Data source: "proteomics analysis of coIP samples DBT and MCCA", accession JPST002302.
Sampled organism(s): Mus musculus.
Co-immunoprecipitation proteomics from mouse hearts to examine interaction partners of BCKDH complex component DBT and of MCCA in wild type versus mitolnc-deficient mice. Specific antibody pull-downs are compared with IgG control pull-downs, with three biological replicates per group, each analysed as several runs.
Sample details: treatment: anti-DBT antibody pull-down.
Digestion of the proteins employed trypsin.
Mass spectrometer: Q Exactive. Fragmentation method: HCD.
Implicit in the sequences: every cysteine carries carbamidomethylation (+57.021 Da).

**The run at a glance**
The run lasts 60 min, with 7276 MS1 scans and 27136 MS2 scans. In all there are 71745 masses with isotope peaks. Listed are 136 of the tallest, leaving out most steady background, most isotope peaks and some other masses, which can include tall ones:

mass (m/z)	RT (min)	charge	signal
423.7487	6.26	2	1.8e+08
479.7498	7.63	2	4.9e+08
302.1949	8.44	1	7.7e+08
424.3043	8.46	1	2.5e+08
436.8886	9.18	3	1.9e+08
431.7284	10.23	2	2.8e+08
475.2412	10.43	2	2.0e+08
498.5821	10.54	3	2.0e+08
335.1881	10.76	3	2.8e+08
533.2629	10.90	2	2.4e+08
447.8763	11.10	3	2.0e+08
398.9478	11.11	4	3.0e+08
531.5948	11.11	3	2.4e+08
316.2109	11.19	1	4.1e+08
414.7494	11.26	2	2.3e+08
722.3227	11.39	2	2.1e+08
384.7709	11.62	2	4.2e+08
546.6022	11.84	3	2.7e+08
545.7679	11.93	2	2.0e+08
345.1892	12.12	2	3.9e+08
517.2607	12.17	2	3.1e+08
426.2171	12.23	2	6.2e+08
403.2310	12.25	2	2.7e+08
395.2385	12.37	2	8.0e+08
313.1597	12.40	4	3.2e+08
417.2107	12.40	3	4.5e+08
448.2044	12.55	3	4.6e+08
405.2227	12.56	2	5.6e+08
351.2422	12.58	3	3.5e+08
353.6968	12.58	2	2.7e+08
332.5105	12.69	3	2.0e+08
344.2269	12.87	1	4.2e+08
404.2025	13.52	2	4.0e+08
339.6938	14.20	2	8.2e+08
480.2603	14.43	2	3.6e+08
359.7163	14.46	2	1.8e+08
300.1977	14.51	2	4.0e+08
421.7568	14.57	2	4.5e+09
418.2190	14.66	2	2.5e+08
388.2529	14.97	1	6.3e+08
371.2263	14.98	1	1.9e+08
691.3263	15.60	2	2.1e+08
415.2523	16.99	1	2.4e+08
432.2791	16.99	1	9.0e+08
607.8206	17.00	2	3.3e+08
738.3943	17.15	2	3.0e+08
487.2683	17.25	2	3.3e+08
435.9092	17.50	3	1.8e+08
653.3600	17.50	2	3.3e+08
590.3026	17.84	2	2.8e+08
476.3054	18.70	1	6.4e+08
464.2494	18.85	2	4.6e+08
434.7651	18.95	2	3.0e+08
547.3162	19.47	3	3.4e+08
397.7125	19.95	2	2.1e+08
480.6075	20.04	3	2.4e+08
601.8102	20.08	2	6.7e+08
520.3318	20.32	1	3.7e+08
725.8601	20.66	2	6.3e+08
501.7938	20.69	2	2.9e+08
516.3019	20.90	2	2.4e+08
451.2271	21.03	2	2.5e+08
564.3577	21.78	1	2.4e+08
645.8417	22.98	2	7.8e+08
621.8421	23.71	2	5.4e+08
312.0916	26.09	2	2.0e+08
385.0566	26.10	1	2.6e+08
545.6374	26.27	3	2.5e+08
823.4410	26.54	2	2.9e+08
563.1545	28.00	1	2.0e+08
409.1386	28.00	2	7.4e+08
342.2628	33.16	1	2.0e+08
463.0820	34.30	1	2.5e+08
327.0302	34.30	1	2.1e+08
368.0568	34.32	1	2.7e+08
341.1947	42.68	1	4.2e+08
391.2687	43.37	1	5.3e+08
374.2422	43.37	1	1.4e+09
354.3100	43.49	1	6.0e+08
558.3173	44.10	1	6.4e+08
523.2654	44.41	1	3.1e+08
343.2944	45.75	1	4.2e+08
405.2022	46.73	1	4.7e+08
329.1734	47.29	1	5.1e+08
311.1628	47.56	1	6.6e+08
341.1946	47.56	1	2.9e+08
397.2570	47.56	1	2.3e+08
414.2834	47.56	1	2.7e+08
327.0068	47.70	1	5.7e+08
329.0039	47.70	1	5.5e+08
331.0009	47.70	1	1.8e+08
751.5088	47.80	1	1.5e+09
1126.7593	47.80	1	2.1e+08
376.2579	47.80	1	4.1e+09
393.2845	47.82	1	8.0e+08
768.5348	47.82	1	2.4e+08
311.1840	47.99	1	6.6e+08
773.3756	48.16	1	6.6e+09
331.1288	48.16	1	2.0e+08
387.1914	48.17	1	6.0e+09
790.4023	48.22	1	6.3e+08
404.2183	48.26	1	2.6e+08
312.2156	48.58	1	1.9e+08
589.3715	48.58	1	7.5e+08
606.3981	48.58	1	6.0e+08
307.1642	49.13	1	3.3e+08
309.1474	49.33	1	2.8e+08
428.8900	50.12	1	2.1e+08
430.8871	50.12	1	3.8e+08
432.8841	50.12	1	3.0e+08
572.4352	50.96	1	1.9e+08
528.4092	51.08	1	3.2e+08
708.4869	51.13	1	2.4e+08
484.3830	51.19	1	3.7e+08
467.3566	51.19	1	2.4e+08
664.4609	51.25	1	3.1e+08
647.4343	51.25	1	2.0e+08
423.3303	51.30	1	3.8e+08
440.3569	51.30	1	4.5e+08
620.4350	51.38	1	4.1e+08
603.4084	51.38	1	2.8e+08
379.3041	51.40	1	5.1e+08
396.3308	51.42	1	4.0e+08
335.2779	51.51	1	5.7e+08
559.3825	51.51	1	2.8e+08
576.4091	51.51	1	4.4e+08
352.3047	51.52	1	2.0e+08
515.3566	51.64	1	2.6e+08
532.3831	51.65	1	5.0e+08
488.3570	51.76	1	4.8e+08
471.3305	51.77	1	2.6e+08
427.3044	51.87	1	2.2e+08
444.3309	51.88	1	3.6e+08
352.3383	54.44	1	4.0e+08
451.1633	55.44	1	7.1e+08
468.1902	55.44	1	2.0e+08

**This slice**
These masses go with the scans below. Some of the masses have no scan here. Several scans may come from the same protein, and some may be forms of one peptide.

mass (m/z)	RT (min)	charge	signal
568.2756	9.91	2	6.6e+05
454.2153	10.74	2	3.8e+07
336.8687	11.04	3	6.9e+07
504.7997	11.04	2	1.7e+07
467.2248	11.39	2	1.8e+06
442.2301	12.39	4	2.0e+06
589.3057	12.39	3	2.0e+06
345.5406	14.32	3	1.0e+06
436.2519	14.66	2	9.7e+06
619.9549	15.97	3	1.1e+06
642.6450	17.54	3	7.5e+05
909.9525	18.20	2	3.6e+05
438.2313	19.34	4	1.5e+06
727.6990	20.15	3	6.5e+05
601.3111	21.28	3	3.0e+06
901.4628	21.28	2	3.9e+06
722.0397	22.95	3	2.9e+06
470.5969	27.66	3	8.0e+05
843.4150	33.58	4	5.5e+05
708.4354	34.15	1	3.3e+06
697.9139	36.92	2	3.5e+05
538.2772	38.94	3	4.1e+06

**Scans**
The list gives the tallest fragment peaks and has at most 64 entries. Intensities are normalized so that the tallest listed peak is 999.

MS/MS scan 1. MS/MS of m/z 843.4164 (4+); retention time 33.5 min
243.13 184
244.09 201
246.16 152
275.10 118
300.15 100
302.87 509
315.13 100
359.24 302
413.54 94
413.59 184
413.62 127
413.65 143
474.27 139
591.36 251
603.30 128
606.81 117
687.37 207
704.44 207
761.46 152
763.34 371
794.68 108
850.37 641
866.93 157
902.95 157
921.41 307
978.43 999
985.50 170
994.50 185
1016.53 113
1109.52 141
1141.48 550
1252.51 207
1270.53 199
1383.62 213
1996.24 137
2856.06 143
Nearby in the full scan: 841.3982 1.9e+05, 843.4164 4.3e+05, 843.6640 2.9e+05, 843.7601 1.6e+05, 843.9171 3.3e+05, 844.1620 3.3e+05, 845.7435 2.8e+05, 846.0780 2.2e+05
Call: VLGAHILGPGAGEM[Oxidation]VNEAALALEYGASCEDIAR
Probability: 0.90
Protein: Dihydrolipoyl dehydrogenase, mitochondrial (Dld, O08749)
What each peak is: 243.13 (int(LE)); 244.09 (int(NE)); 246.16 (y2); 300.15 (int(DIA)); 315.13 (int(NEA)); 359.24 (y3); 474.27 (y4); 591.36 (b6); 603.30 (y5); 704.44 (b7); 761.46 (b8); 763.34 (y6); 850.37 (y7); 866.93 (b18++); 921.41 (y8); 978.43 (y9); 985.50 (b21-H2O++); 994.50 (b21++); 1141.48 (y10); 1252.51 (y11-H2O); 1270.53 (y11); 1383.62 (y12)

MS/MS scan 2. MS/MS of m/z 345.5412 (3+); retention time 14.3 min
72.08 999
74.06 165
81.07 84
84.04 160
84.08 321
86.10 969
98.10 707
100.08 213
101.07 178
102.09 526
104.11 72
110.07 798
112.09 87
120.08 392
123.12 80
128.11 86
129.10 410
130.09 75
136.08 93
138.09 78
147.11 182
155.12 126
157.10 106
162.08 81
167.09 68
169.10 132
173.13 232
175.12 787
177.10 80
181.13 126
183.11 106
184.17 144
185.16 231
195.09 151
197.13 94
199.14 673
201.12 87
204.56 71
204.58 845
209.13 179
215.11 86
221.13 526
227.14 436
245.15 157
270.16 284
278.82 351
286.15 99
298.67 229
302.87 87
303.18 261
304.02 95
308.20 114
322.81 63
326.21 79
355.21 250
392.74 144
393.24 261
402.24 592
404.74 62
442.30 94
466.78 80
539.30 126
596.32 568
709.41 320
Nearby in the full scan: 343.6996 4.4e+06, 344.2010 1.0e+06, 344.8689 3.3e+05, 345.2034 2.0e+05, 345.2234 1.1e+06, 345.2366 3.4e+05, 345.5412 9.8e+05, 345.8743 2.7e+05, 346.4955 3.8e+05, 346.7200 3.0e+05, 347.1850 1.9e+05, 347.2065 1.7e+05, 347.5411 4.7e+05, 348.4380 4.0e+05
Call: [Delta:H(2)C(2)]-VTVLGHVQR
Probability: 0.75
Protein: ATP-dependent 6-phosphofructokinase, muscle type (Pfkm, P47857) (or a close relative), if the peptide is right
What each peak is: 72.08 (imm. V); 74.06 (imm. T); 84.04 (imm. Q-NH3); 86.10 (imm. L/I); 98.10 (a1); 101.07 (imm. Q); 110.07 (imm. H); 112.09 (imm. R-NH3); 167.09 (int(GH-CO)); 173.13 (int(TV-CO)); 175.12 (y1); 183.11 (int(TV-H2O)); 195.09 (int(GH)); 199.14 (a2); 201.12 (int(TV)); 209.13 (b2-H2O); 227.14 (b2); 270.16 (y4++); 286.15 (y2-NH3); 298.67 (y5++); 303.18 (y2); 308.20 (b3-H2O); 326.21 (b3); 355.21 (y6++); 402.24 (y3); 404.74 (y7++); 539.30 (y4); 596.32 (y5); 709.41 (y6)

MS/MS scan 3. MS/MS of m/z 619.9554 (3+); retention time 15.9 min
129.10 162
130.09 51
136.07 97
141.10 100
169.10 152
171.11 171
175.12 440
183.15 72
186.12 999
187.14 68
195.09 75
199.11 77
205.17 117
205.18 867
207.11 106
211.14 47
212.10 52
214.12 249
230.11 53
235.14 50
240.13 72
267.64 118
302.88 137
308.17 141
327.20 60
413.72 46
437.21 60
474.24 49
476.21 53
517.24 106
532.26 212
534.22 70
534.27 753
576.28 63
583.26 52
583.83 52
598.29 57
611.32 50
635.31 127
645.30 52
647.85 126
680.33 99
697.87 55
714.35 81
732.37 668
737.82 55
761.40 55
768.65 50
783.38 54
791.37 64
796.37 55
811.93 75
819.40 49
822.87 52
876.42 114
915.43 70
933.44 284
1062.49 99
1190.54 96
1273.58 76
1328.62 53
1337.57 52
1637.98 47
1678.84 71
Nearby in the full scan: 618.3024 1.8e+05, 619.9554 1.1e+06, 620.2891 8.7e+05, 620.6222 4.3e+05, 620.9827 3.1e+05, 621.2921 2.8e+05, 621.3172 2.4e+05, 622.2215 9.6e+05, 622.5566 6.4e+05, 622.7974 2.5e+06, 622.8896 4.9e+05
Call: NVLGHM[Oxidation]QQ[Deamidated]GGSPTPFDR
Probability: 0.95
Protein: ATP-dependent 6-phosphofructokinase, muscle type (Pfkm, P47857)
What each peak is: 171.11 (int(LG)); 175.12 (y1); 186.12 (a2); 195.09 (int(GH)); 199.11 (int(PT)); 214.12 (b2); 267.64 (y4++); 308.17 (int(LGH)); 327.20 (b3); 437.21 (y3); 517.24 (y4-NH3); 534.27 (y4); 635.31 (y5); 714.35 (y6-H2O); 732.37 (y6); 737.82 (y13++); 796.37 (b7); 819.40 (y7); 822.87 (y15++); 876.42 (y8); 915.43 (y9-H2O); 933.44 (y9); 1062.49 (y10); 1190.54 (y11); 1273.58 (y12-CH4SO); 1337.57 (y12)

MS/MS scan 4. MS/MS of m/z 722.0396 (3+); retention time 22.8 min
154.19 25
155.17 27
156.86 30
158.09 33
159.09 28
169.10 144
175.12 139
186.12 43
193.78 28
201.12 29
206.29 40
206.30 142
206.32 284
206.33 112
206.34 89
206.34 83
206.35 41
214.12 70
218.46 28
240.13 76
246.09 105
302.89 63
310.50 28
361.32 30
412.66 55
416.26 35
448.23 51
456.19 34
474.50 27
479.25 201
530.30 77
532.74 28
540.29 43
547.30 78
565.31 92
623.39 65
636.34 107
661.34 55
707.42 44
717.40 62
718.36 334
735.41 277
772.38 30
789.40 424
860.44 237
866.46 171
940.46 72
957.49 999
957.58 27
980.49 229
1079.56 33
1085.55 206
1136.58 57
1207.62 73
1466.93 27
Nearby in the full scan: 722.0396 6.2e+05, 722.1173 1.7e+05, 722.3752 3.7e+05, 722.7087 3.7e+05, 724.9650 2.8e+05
Call: GGLHTVAVMNVGAPAAGMNAAVR
Probability: 0.99
Protein: ATP-dependent 6-phosphofructokinase, muscle type (Pfkm, P47857)
What each peak is: 158.09 (y1-NH3); 169.10 (int(AP)); 175.12 (y1); 186.12 (int(NV-CO)); 201.12 (int(TV)); 214.12 (int(NV)); 240.13 (int(APA)); 246.09 (int(MN)); 416.26 (y4); 448.23 (b5-H2O); 479.25 (y10++); 530.30 (y5); 540.29 (b11++); 547.30 (b6-H2O); 565.31 (b6); 636.34 (b7); 661.34 (y6); 717.40 (b8-H2O); 718.36 (y7); 735.41 (b8); 772.38 (y8-NH3); 789.40 (y8); 860.44 (y9); 866.46 (b9); 940.46 (y10-NH3); 957.49 (y10); 980.49 (b10); 1079.56 (b11); 1085.55 (y12); 1136.58 (b12); 1207.62 (b13)

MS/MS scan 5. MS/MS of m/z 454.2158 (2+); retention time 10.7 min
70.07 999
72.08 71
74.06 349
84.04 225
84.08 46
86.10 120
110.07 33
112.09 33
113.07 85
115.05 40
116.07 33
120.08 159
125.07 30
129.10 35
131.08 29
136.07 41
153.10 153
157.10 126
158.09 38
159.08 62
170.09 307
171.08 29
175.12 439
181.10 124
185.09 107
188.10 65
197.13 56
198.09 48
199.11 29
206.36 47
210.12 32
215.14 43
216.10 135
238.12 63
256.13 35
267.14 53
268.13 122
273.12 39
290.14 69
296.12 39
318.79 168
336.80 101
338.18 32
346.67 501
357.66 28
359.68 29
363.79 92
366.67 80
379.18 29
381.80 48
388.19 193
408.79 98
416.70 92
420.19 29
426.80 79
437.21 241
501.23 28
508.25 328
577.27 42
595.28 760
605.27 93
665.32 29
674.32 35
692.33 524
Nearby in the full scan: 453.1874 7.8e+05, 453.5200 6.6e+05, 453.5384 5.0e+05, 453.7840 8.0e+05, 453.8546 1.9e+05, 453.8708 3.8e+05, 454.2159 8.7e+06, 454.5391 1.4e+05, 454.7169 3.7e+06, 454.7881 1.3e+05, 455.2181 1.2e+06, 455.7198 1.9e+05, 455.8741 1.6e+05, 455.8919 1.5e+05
Call: GGTPSAFDR
Probability: 0.99
Protein: ATP-dependent 6-phosphofructokinase, muscle type (Pfkm, P47857) (or a close relative)
What each peak is: 70.07 (imm. P); 74.06 (imm. T); 112.09 (imm. R-NH3); 115.05 (b2); 120.08 (imm. F); 131.08 (int(GT-CO)); 157.10 (int(PS-CO)); 158.09 (y1-NH3); 159.08 (int(GT)); 175.12 (y1); 181.10 (int(TP-H2O)); 185.09 (int(PS)); 188.10 (a3); 198.09 (b3-H2O); 199.11 (int(TP)); 216.10 (b3); 238.12 (int(GTP-H2O)); 256.13 (int(GTP)); 273.12 (y2-NH3); 290.14 (y2); 346.67 (y6++); 388.19 (y7-H2O++); 416.70 (y8-H2O++); 420.19 (y3-NH3); 437.21 (y3); 508.25 (y4); 577.27 (y5-H2O); 595.28 (y5); 674.32 (y6-H2O); 692.33 (y6)

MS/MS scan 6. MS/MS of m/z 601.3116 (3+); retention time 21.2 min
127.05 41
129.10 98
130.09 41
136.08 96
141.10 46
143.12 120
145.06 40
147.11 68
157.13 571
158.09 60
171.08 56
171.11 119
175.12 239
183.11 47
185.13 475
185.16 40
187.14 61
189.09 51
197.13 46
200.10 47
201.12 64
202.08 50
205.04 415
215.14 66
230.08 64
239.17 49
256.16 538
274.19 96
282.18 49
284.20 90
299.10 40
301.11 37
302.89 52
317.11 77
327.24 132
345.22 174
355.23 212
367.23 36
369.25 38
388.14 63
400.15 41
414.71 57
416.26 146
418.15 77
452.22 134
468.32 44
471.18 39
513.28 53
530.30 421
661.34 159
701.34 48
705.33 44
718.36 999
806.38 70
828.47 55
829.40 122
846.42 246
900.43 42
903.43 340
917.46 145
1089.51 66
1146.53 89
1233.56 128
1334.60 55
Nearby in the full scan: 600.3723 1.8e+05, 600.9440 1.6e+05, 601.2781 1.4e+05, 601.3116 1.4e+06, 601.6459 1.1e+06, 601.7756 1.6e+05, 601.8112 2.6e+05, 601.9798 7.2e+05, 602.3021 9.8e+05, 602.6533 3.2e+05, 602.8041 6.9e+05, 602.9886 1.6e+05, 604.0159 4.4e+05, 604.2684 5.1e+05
Call: AIAVLTSGGDAQGMNAAVR
Probability: 0.99
Protein: ATP-dependent 6-phosphofructokinase, muscle type (Pfkm, P47857)
What each peak is: 127.05 (int(SG-H2O)); 143.12 (int(AV-CO)); 145.06 (int(SG)); 157.13 (a2); 158.09 (y1-NH3); 171.08 (int(TS-H2O)); 171.11 (int(AV)); 175.12 (y1); 185.13 (b2); 187.14 (int(LT-CO)); 189.09 (int(TS)); 197.13 (int(LT-H2O)); 200.10 (int(AQ)); 202.08 (int(SGG)); 215.14 (int(LT)); 230.08 (int(GGD)); 256.16 (b3); 274.19 (y2); 284.20 (int(IAV)); 301.11 (int(GGDA)); 317.11 (int(SGGD)); 327.24 (a4); 345.22 (y3); 355.23 (b4); 416.26 (y4); 468.32 (b5); 513.28 (y5-NH3); 530.30 (y5); 661.34 (y6); 701.34 (y7-NH3); 718.36 (y7); 829.40 (y8-NH3); 846.42 (y8); 900.43 (y9-NH3); 917.46 (y9); 1089.51 (y11); 1146.53 (y12); 1233.56 (y13); 1334.60 (y14)

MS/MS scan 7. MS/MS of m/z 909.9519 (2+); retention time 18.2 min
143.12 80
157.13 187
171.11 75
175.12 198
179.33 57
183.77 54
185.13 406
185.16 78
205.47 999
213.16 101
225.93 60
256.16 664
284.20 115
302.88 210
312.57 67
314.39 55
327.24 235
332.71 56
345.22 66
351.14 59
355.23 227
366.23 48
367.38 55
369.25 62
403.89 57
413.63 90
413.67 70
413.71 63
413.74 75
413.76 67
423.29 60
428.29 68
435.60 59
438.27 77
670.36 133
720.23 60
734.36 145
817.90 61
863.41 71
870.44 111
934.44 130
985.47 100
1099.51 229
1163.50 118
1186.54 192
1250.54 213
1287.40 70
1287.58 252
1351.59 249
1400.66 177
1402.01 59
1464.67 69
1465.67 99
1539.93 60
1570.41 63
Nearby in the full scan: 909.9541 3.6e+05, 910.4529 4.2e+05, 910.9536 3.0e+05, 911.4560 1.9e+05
Against scan 6, this peptide measures about 16.98 Da heavier. Shared peaks include scan 6's b2, b3, b4, y1 and y3. Moved by the same mass: scan 6's y8 to 863.41, y9 to 934.44, y12 to 1163.50, y13 to 1250.54, y14 to 1351.59.
Call: AIAVLTSGGDAQ[Deamidated]GM[Oxidation]NAAVR
Probability: 0.98
Protein: ATP-dependent 6-phosphofructokinase, muscle type (Pfkm, P47857)
What each peak is: 157.13 (a2); 175.12 (y1); 185.13 (b2); 256.16 (b3); 284.20 (int(IAV)); 327.24 (a4); 345.22 (y3); 355.23 (b4); 670.36 (y7-CH4SO); 734.36 (y7); 817.90 (y17++); 863.41 (y8); 870.44 (y9-CH4SO); 934.44 (y9); 985.47 (y10-CH4SO); 1099.51 (y12-CH4SO); 1163.50 (y12); 1186.54 (y13-CH4SO); 1250.54 (y13); 1351.59 (y14); 1400.66 (y15-CH4SO); 1464.67 (y15); 1465.67 (y15 isotope)

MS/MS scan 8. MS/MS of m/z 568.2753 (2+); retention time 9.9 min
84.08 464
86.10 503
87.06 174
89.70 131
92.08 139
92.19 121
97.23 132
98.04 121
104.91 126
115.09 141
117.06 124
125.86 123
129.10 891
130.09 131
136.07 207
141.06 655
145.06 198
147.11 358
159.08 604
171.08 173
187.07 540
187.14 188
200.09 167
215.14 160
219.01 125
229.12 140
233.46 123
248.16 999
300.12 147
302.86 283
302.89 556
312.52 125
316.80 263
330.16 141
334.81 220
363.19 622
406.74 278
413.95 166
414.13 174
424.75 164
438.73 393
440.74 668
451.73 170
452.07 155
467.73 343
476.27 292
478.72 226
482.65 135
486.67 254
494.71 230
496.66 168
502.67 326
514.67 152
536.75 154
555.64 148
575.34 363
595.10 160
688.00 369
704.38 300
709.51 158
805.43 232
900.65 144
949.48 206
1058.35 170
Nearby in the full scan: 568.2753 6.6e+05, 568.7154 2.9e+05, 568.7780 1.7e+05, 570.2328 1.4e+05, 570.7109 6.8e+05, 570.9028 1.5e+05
Call: ADGSTQ[Deamidated]VIDTK
Probability: 0.99
Protein: Dihydrolipoyl dehydrogenase, mitochondrial (Dld, O08749)
What each peak is: 84.08 (imm. K-NH3); 86.10 (imm. L/I); 129.10 (y1-H2O); 130.09 (y1-NH3); 147.11 (y1); 159.08 (a2); 187.07 (b2); 248.16 (y2); 330.16 (int(TQ[Deamidated]V)); 363.19 (y3); 476.27 (y4); 575.34 (y5); 704.38 (y6); 805.43 (y7); 949.48 (y9)

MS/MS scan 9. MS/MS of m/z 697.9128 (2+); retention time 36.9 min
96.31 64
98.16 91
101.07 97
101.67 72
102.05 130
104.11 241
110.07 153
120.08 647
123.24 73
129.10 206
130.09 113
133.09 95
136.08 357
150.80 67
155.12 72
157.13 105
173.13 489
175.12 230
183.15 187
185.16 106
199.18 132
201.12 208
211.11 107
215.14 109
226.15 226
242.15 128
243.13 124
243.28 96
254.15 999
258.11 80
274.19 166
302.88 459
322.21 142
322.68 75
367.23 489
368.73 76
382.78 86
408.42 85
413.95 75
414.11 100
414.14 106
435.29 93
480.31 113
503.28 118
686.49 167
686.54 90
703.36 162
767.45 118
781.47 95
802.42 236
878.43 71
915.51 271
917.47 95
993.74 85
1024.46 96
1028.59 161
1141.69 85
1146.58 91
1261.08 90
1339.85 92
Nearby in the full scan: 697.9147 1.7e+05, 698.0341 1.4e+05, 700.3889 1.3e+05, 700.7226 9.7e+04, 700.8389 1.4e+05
Call: [Delta:H(2)C(2)]-LNIIIVAEGAIDK
Probability: 0.85
Protein: ATP-dependent 6-phosphofructokinase, muscle type (Pfkm, P47857)
What each peak is: 102.05 (imm. E); 129.10 (y1-H2O); 130.09 (y1-NH3); 226.15 (a2); 242.15 (int(GAI)); 254.15 (b2); 258.11 (int(AEG)); 367.23 (b3); 480.31 (b4); 503.28 (y5); 703.36 (y7); 802.42 (y8); 915.51 (y9); 1028.59 (y10); 1141.69 (y11)

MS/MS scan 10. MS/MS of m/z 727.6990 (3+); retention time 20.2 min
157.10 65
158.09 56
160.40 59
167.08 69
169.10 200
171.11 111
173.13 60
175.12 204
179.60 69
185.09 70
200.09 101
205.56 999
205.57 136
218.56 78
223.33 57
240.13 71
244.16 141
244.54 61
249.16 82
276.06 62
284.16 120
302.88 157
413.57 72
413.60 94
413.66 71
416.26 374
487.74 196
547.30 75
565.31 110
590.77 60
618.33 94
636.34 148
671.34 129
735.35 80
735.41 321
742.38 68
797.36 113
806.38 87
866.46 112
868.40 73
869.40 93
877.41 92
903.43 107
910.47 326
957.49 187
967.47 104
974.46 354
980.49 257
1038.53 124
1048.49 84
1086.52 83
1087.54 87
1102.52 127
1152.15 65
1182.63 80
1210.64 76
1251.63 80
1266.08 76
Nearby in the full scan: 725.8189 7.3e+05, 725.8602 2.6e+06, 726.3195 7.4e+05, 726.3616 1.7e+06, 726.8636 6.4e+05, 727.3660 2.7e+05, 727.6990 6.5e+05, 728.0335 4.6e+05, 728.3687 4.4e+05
Relative to scan 4, this peptide measures about 16.98 Da heavier. Recurring here: scan 4's b6, b7, b8, b9, b10, y1 and y4. Shifted by that mass, divided by the ion's charge: scan 4's y7 to 735.35, y8 to 806.38, y9 to 877.41, y10 to 974.46, y10++ to 487.74.
Call: GGLHTVAVMNVGAPAAGM[Oxidation]N[Deamidated]AAVR
Probability: 0.98
Protein: ATP-dependent 6-phosphofructokinase, muscle type (Pfkm, P47857)
What each peak is: 158.09 (y1-NH3); 175.12 (y1); 240.13 (int(APA)); 416.26 (y4); 487.74 (y10++); 547.30 (b6-H2O); 565.31 (b6); 618.33 (b7-H2O); 636.34 (b7); 671.34 (y7-CH4SO); 735.35 (y7); 735.41 (b8); 742.38 (y8-CH4SO); 806.38 (y8); 866.46 (b9); 877.41 (y9); 910.47 (y10-CH4SO); 974.46 (y10); 980.49 (b10); 1038.53 (y12-CH4SO); 1102.52 (y12)

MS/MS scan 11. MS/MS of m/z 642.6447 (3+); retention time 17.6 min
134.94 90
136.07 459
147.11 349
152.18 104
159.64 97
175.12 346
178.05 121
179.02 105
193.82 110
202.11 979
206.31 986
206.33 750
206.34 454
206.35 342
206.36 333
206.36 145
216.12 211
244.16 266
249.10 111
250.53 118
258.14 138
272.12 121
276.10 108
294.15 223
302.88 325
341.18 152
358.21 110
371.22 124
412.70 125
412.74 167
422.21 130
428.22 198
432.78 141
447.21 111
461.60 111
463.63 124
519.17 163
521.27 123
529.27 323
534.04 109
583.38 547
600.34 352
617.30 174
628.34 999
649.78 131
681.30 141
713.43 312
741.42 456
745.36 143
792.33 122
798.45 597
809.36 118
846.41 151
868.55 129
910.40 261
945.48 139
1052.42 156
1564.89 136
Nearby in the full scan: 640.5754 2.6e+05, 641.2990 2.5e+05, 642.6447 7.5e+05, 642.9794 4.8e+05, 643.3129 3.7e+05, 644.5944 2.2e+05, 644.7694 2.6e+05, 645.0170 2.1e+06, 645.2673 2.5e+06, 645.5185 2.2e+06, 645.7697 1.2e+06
Call: RVGDTVLGM[Oxidation]ATQCVQM[Oxidation]K
Probability: 0.99
Protein: Protein argonaute-2 (Ago2, Q8CJG0)
What each peak is: 147.11 (y1); 272.12 (int(VGD)); 276.10 (int(GM[Oxidation]A)); 294.15 (y2); 358.21 (y3-CH4SO); 371.22 (b7++); 422.21 (y3); 428.22 (b4); 521.27 (y4); 529.27 (b5); 600.34 (a6); 617.30 (y5-CH4SO); 628.34 (b6); 681.30 (y5); 713.43 (a7); 741.42 (b7); 745.36 (y6-CH4SO); 792.33 (y6-NH3); 798.45 (b8); 809.36 (y6); 846.41 (y7-CH4SO); 910.40 (y7); 945.48 (b9)

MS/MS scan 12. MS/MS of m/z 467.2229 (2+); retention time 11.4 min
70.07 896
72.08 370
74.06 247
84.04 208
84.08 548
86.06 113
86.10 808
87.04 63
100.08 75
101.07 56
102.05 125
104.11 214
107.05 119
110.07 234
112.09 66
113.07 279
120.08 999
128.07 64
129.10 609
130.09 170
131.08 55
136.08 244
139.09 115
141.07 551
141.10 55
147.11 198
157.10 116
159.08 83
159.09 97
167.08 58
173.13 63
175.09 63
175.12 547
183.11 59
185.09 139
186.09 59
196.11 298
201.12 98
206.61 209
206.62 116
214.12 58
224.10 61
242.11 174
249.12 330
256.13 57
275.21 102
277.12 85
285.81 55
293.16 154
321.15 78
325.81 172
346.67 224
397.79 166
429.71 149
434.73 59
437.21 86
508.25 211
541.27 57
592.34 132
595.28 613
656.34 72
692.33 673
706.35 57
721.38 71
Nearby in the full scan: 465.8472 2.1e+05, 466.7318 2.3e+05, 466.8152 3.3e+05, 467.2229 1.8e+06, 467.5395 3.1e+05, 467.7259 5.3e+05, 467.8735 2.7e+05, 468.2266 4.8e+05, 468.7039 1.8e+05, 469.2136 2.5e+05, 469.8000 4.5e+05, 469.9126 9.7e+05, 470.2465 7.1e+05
Compared with scan 5, the neutral mass is about 26.01 Da heavier. Recurring here: scan 5's y1, y3, y4, y5, y6 and y6++. Moved by the same mass: that scan's b2 to 141.07, b3 to 242.11.
Call: [Delta:H(2)C(2)]-GGTPSAFDR
Probability: 0.85
Protein: ATP-dependent 6-phosphofructokinase, muscle type (Pfkm, P47857) (or a close relative)
What each peak is: 70.07 (imm. P); 74.06 (imm. T); 84.04 (b1); 112.09 (imm. R-NH3); 113.07 (a2); 120.08 (imm. F); 131.08 (int(GT-CO)); 141.07 (b2); 157.10 (int(PS-CO)); 159.08 (int(GT)); 167.08 (int(PS-H2O)); 175.12 (y1); 185.09 (int(PS)); 214.12 (a3); 224.10 (b3-H2O); 242.11 (b3); 256.13 (int(GTP)); 321.15 (b4-H2O); 346.67 (y6++); 437.21 (y3); 508.25 (y4); 595.28 (y5); 692.33 (y6)

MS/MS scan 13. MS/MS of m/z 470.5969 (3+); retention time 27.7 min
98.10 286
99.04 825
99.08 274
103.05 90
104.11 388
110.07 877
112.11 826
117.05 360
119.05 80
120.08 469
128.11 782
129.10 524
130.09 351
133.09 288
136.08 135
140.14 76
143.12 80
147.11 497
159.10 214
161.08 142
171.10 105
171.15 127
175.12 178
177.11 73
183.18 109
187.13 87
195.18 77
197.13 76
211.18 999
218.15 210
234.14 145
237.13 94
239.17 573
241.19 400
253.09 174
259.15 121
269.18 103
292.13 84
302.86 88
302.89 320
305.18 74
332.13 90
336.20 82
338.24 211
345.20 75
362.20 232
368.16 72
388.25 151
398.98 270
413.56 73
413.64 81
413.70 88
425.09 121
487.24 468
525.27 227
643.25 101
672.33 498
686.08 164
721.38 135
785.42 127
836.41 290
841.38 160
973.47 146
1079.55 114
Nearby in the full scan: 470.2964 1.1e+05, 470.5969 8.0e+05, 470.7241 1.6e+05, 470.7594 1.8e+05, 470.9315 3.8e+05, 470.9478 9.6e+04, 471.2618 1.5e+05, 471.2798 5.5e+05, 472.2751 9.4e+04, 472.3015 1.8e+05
Call: [Delta:H(2)C(2)]-VLVVHDGFEGLAK
Probability: 0.85
Protein: ATP-dependent 6-phosphofructokinase, muscle type (Pfkm, P47857)
What each peak is: 98.10 (a1); 110.07 (imm. H); 120.08 (imm. F); 129.10 (y1-H2O); 130.09 (y1-NH3); 147.11 (y1); 211.18 (a2); 218.15 (y2); 239.17 (b2); 259.15 (y5++); 336.20 (int(VVH)); 338.24 (b3); 345.20 (b6++); 388.25 (y4); 487.24 (y9++); 721.38 (y7); 836.41 (y8); 973.47 (y9); 1079.55 (b10)

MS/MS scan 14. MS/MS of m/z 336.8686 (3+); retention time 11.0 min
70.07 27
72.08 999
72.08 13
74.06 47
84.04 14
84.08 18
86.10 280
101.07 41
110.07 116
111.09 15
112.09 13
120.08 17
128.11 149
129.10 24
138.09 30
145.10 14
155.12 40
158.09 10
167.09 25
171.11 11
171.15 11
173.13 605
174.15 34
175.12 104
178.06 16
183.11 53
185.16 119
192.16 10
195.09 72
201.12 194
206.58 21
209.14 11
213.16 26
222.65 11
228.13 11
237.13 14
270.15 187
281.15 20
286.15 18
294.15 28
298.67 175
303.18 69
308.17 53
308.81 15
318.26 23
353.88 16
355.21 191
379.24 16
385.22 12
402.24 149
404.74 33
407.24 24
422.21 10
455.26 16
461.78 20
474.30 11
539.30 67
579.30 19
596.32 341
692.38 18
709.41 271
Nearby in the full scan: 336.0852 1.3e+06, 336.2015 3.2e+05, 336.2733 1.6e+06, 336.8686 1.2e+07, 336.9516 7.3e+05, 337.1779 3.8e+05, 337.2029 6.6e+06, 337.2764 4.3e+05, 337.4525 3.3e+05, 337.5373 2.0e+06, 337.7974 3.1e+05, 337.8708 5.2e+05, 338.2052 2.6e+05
Call: VTVLGHVQR
Probability: 0.99
Protein: ATP-dependent 6-phosphofructokinase, muscle type (Pfkm, P47857) (or a close relative)
What each peak is: 72.08 (imm. V); 74.06 (imm. T); 84.04 (imm. Q-NH3); 86.10 (imm. L/I); 101.07 (imm. Q); 110.07 (imm. H); 112.09 (imm. R-NH3); 158.09 (y1-NH3); 167.09 (int(GH-CO)); 171.11 (int(LG)); 173.13 (a2); 175.12 (y1); 183.11 (b2-H2O); 185.16 (int(VL-CO)); 195.09 (int(GH)); 201.12 (b2); 209.14 (int(HV-CO)); 213.16 (int(VL)); 228.13 (int(VQ)); 237.13 (int(HV)); 270.15 (y4++); 286.15 (y2-NH3); 294.15 (int(GHV)); 298.67 (y5++); 303.18 (y2); 308.17 (int(LGH)); 355.21 (y6++); 385.22 (y3-NH3); 402.24 (y3); 404.74 (y7++); 407.24 (int(VLGH)); 422.21 (int(GHVQ)); 455.26 (y8++); 539.30 (y4); 579.30 (y5-NH3); 596.32 (y5); 692.38 (y6-NH3); 709.41 (y6)

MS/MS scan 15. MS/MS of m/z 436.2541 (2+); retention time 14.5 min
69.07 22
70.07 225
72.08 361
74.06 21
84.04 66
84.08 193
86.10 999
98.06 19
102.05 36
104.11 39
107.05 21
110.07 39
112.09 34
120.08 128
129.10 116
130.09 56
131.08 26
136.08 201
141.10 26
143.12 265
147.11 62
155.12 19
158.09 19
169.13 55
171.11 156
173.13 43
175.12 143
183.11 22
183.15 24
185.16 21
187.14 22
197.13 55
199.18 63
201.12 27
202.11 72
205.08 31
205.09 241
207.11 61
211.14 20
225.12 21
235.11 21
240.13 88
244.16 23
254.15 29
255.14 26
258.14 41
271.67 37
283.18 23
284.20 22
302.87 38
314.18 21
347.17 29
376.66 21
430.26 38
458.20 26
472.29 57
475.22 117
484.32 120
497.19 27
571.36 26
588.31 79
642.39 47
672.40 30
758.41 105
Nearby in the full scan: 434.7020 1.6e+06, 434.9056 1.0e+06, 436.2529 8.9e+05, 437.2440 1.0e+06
Call: IGLIQGN[Deamidated]R
Probability: 0.95
Protein: ATP-dependent 6-phosphofructokinase, muscle type (Pfkm, P47857)
What each peak is: 84.04 (imm. Q-NH3); 86.10 (imm. L/I); 112.09 (imm. R-NH3); 143.12 (a2); 158.09 (y1-NH3); 171.11 (b2); 175.12 (y1); 284.20 (b3); 347.17 (y3); 458.20 (y4-NH3); 475.22 (y4); 588.31 (y5); 758.41 (y7)

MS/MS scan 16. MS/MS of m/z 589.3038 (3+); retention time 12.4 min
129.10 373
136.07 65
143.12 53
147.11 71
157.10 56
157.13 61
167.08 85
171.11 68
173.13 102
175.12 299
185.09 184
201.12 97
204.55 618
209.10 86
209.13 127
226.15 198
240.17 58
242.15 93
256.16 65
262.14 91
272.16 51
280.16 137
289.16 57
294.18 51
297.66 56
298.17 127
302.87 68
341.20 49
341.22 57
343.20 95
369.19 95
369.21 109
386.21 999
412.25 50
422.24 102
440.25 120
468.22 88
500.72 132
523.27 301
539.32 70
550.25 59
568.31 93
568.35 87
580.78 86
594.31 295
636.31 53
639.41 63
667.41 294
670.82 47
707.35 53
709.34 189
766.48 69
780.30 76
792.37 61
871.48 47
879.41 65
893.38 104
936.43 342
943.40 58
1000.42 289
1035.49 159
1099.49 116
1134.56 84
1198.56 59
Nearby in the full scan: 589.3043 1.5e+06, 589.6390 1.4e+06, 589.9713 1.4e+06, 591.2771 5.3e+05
Call: KPSIAAVVGSM[Oxidation]DAHPNR
Probability: 0.99
Protein: Protein argonaute-2 (Ago2, Q8CJG0)
What each peak is: 143.12 (int(AV-CO)); 157.10 (b3++); 167.08 (int(PS-H2O)); 171.11 (int(AV)); 173.13 (int(SI-CO)); 175.12 (y1); 185.09 (int(PS)); 201.12 (int(SI)); 209.10 (int(AH)); 209.13 (b2-NH3); 226.15 (b2); 242.15 (int(AAV)); 256.16 (int(IAA)); 262.14 (y4++); 272.16 (int(SIA)); 280.16 (int(PSI-H2O)); 289.16 (y2); 297.66 (y5++); 298.17 (int(PSI)); 341.22 (int(AAVV)); 343.20 (int(SIAA)); 369.19 (y3-NH3); 369.21 (int(PSIA)); 386.21 (y3); 412.25 (b9++); 440.25 (int(PSIAA)); 500.72 (y9++); 523.27 (y4); 539.32 (int(PSIAAV)); 550.25 (y10++); 568.35 (b6); 594.31 (y5); 639.41 (a7); 667.41 (b7); 670.82 (y13++); 709.34 (y6); 766.48 (b8); 792.37 (y7-CH4SO); 879.41 (y8-CH4SO); 936.43 (y9-CH4SO); 943.40 (y8); 1000.42 (y9); 1035.49 (y10-CH4SO); 1099.49 (y10); 1134.56 (y11-CH4SO); 1198.56 (y11)

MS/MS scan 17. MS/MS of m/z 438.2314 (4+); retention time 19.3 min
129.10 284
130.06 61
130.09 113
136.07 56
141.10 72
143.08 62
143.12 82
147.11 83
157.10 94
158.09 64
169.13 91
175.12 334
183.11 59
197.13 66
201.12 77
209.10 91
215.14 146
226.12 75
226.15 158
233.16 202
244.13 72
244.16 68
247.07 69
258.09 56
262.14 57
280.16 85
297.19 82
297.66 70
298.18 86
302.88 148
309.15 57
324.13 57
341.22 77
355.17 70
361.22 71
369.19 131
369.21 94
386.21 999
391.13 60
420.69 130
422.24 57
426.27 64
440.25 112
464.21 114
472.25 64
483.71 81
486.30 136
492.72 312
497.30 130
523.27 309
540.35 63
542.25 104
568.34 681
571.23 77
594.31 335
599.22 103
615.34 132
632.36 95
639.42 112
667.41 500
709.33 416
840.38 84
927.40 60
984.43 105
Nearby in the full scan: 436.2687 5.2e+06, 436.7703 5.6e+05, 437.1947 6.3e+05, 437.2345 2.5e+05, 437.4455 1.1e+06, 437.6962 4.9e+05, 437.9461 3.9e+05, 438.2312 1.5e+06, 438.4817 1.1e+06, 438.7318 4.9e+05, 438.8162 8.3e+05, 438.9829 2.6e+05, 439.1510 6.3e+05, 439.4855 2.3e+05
Against scan 16, the neutral mass is about 15.99 Da lighter. Recurring here: scan 16's b7, y1, y3, y4, y4++, y5, y5++ and y6. Shifted by that mass, divided by the ion's charge: scan 16's y8 to 927.40, y9 to 984.43, y9++ to 492.72, y10++ to 542.25.
Call: KPSIAAVVGSMDAHPNR
Probability: 0.99
Protein: Protein argonaute-2 (Ago2, Q8CJG0)
What each peak is: 143.08 (int(AA)); 157.10 (b3++); 158.09 (y1-NH3); 175.12 (y1); 183.11 (int(SI-H2O)); 201.12 (int(SI)); 209.10 (int(AH)); 226.12 (int(VGS-H2O)); 226.15 (b2); 244.13 (int(VGS)); 247.07 (int(MD)); 262.14 (y4++); 280.16 (int(PSI-H2O)); 297.66 (y5++); 298.18 (int(PSI)); 324.13 (int(DAH)); 341.22 (int(AAVV)); 355.17 (y6++); 369.19 (y3-NH3); 369.21 (int(PSIA)); 386.21 (y3); 391.13 (int(GSMD)); 420.69 (y7++); 426.27 (b4); 440.25 (int(PSIAA)); 464.21 (y8++); 483.71 (y9-H2O++); 492.72 (y9++); 497.30 (b5); 523.27 (y4); 540.35 (a6); 542.25 (y10++); 568.34 (b6); 594.31 (y5); 639.42 (a7); 667.41 (b7); 709.33 (y6); 840.38 (y7); 927.40 (y8); 984.43 (y9)

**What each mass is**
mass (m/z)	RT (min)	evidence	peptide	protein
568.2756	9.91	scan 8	ADGSTQ[Deamidated]VIDTK	Dld
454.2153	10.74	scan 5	GGTPSAFDR	Pfkm (or a close relative)
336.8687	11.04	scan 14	VTVLGHVQR	Pfkm (or a close relative)
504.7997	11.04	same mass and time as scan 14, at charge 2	VTVLGHVQR	Pfkm (or a close relative)
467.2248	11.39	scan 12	[Delta:H(2)C(2)]-GGTPSAFDR	Pfkm (or a close relative)
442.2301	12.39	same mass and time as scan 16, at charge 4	KPSIAAVVGSM[Oxidation]DAHPNR	Ago2
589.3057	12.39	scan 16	KPSIAAVVGSM[Oxidation]DAHPNR	Ago2
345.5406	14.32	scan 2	[Delta:H(2)C(2)]-VTVLGHVQR (uncertain)	Pfkm (or a close relative), if the peptide is right
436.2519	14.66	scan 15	IGLIQGN[Deamidated]R	Pfkm
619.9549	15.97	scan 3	NVLGHM[Oxidation]QQ[Deamidated]GGSPTPFDR	Pfkm
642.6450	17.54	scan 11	RVGDTVLGM[Oxidation]ATQCVQM[Oxidation]K	Ago2
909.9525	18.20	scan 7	AIAVLTSGGDAQ[Deamidated]GM[Oxidation]NAAVR	Pfkm
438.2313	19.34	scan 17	KPSIAAVVGSMDAHPNR	Ago2
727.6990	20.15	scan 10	GGLHTVAVMNVGAPAAGM[Oxidation]N[Deamidated]AAVR	Pfkm
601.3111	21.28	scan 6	AIAVLTSGGDAQGMNAAVR	Pfkm
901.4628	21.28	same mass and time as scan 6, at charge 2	AIAVLTSGGDAQGMNAAVR	Pfkm
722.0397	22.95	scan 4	GGLHTVAVMNVGAPAAGMNAAVR	Pfkm
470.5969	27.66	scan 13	[Delta:H(2)C(2)]-VLVVHDGFEGLAK	Pfkm
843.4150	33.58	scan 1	VLGAHILGPGAGEM[Oxidation]VNEAALALEYGASCEDIAR	Dld
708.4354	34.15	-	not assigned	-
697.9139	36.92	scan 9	[Delta:H(2)C(2)]-LNIIIVAEGAIDK	Pfkm
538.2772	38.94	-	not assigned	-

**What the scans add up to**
- Scans 1 and 8: 2 peptides of Dihydrolipoyl dehydrogenase, mitochondrial (Dld, O08749). These scans cover residues 167-177 and 450-482 of its 509 residues.
- Scans 3, 4, 5, 6, 7, 9, 10, 12, 13, 14 and 15: 8 peptides of ATP-dependent 6-phosphofructokinase, muscle type (Pfkm, P47857). These scans cover residues 17-35, 257-269, 293-310, 398-420, 425-445 and 657-673 of its 780 residues. 2 of the peptides could also come from a close relative. Scan 2 may belong here too.
- Scans 11, 16 and 17: 2 peptides of Protein argonaute-2 (Ago2, Q8CJG0). These scans cover residues 535-551 and 609-625 of its 860 residues.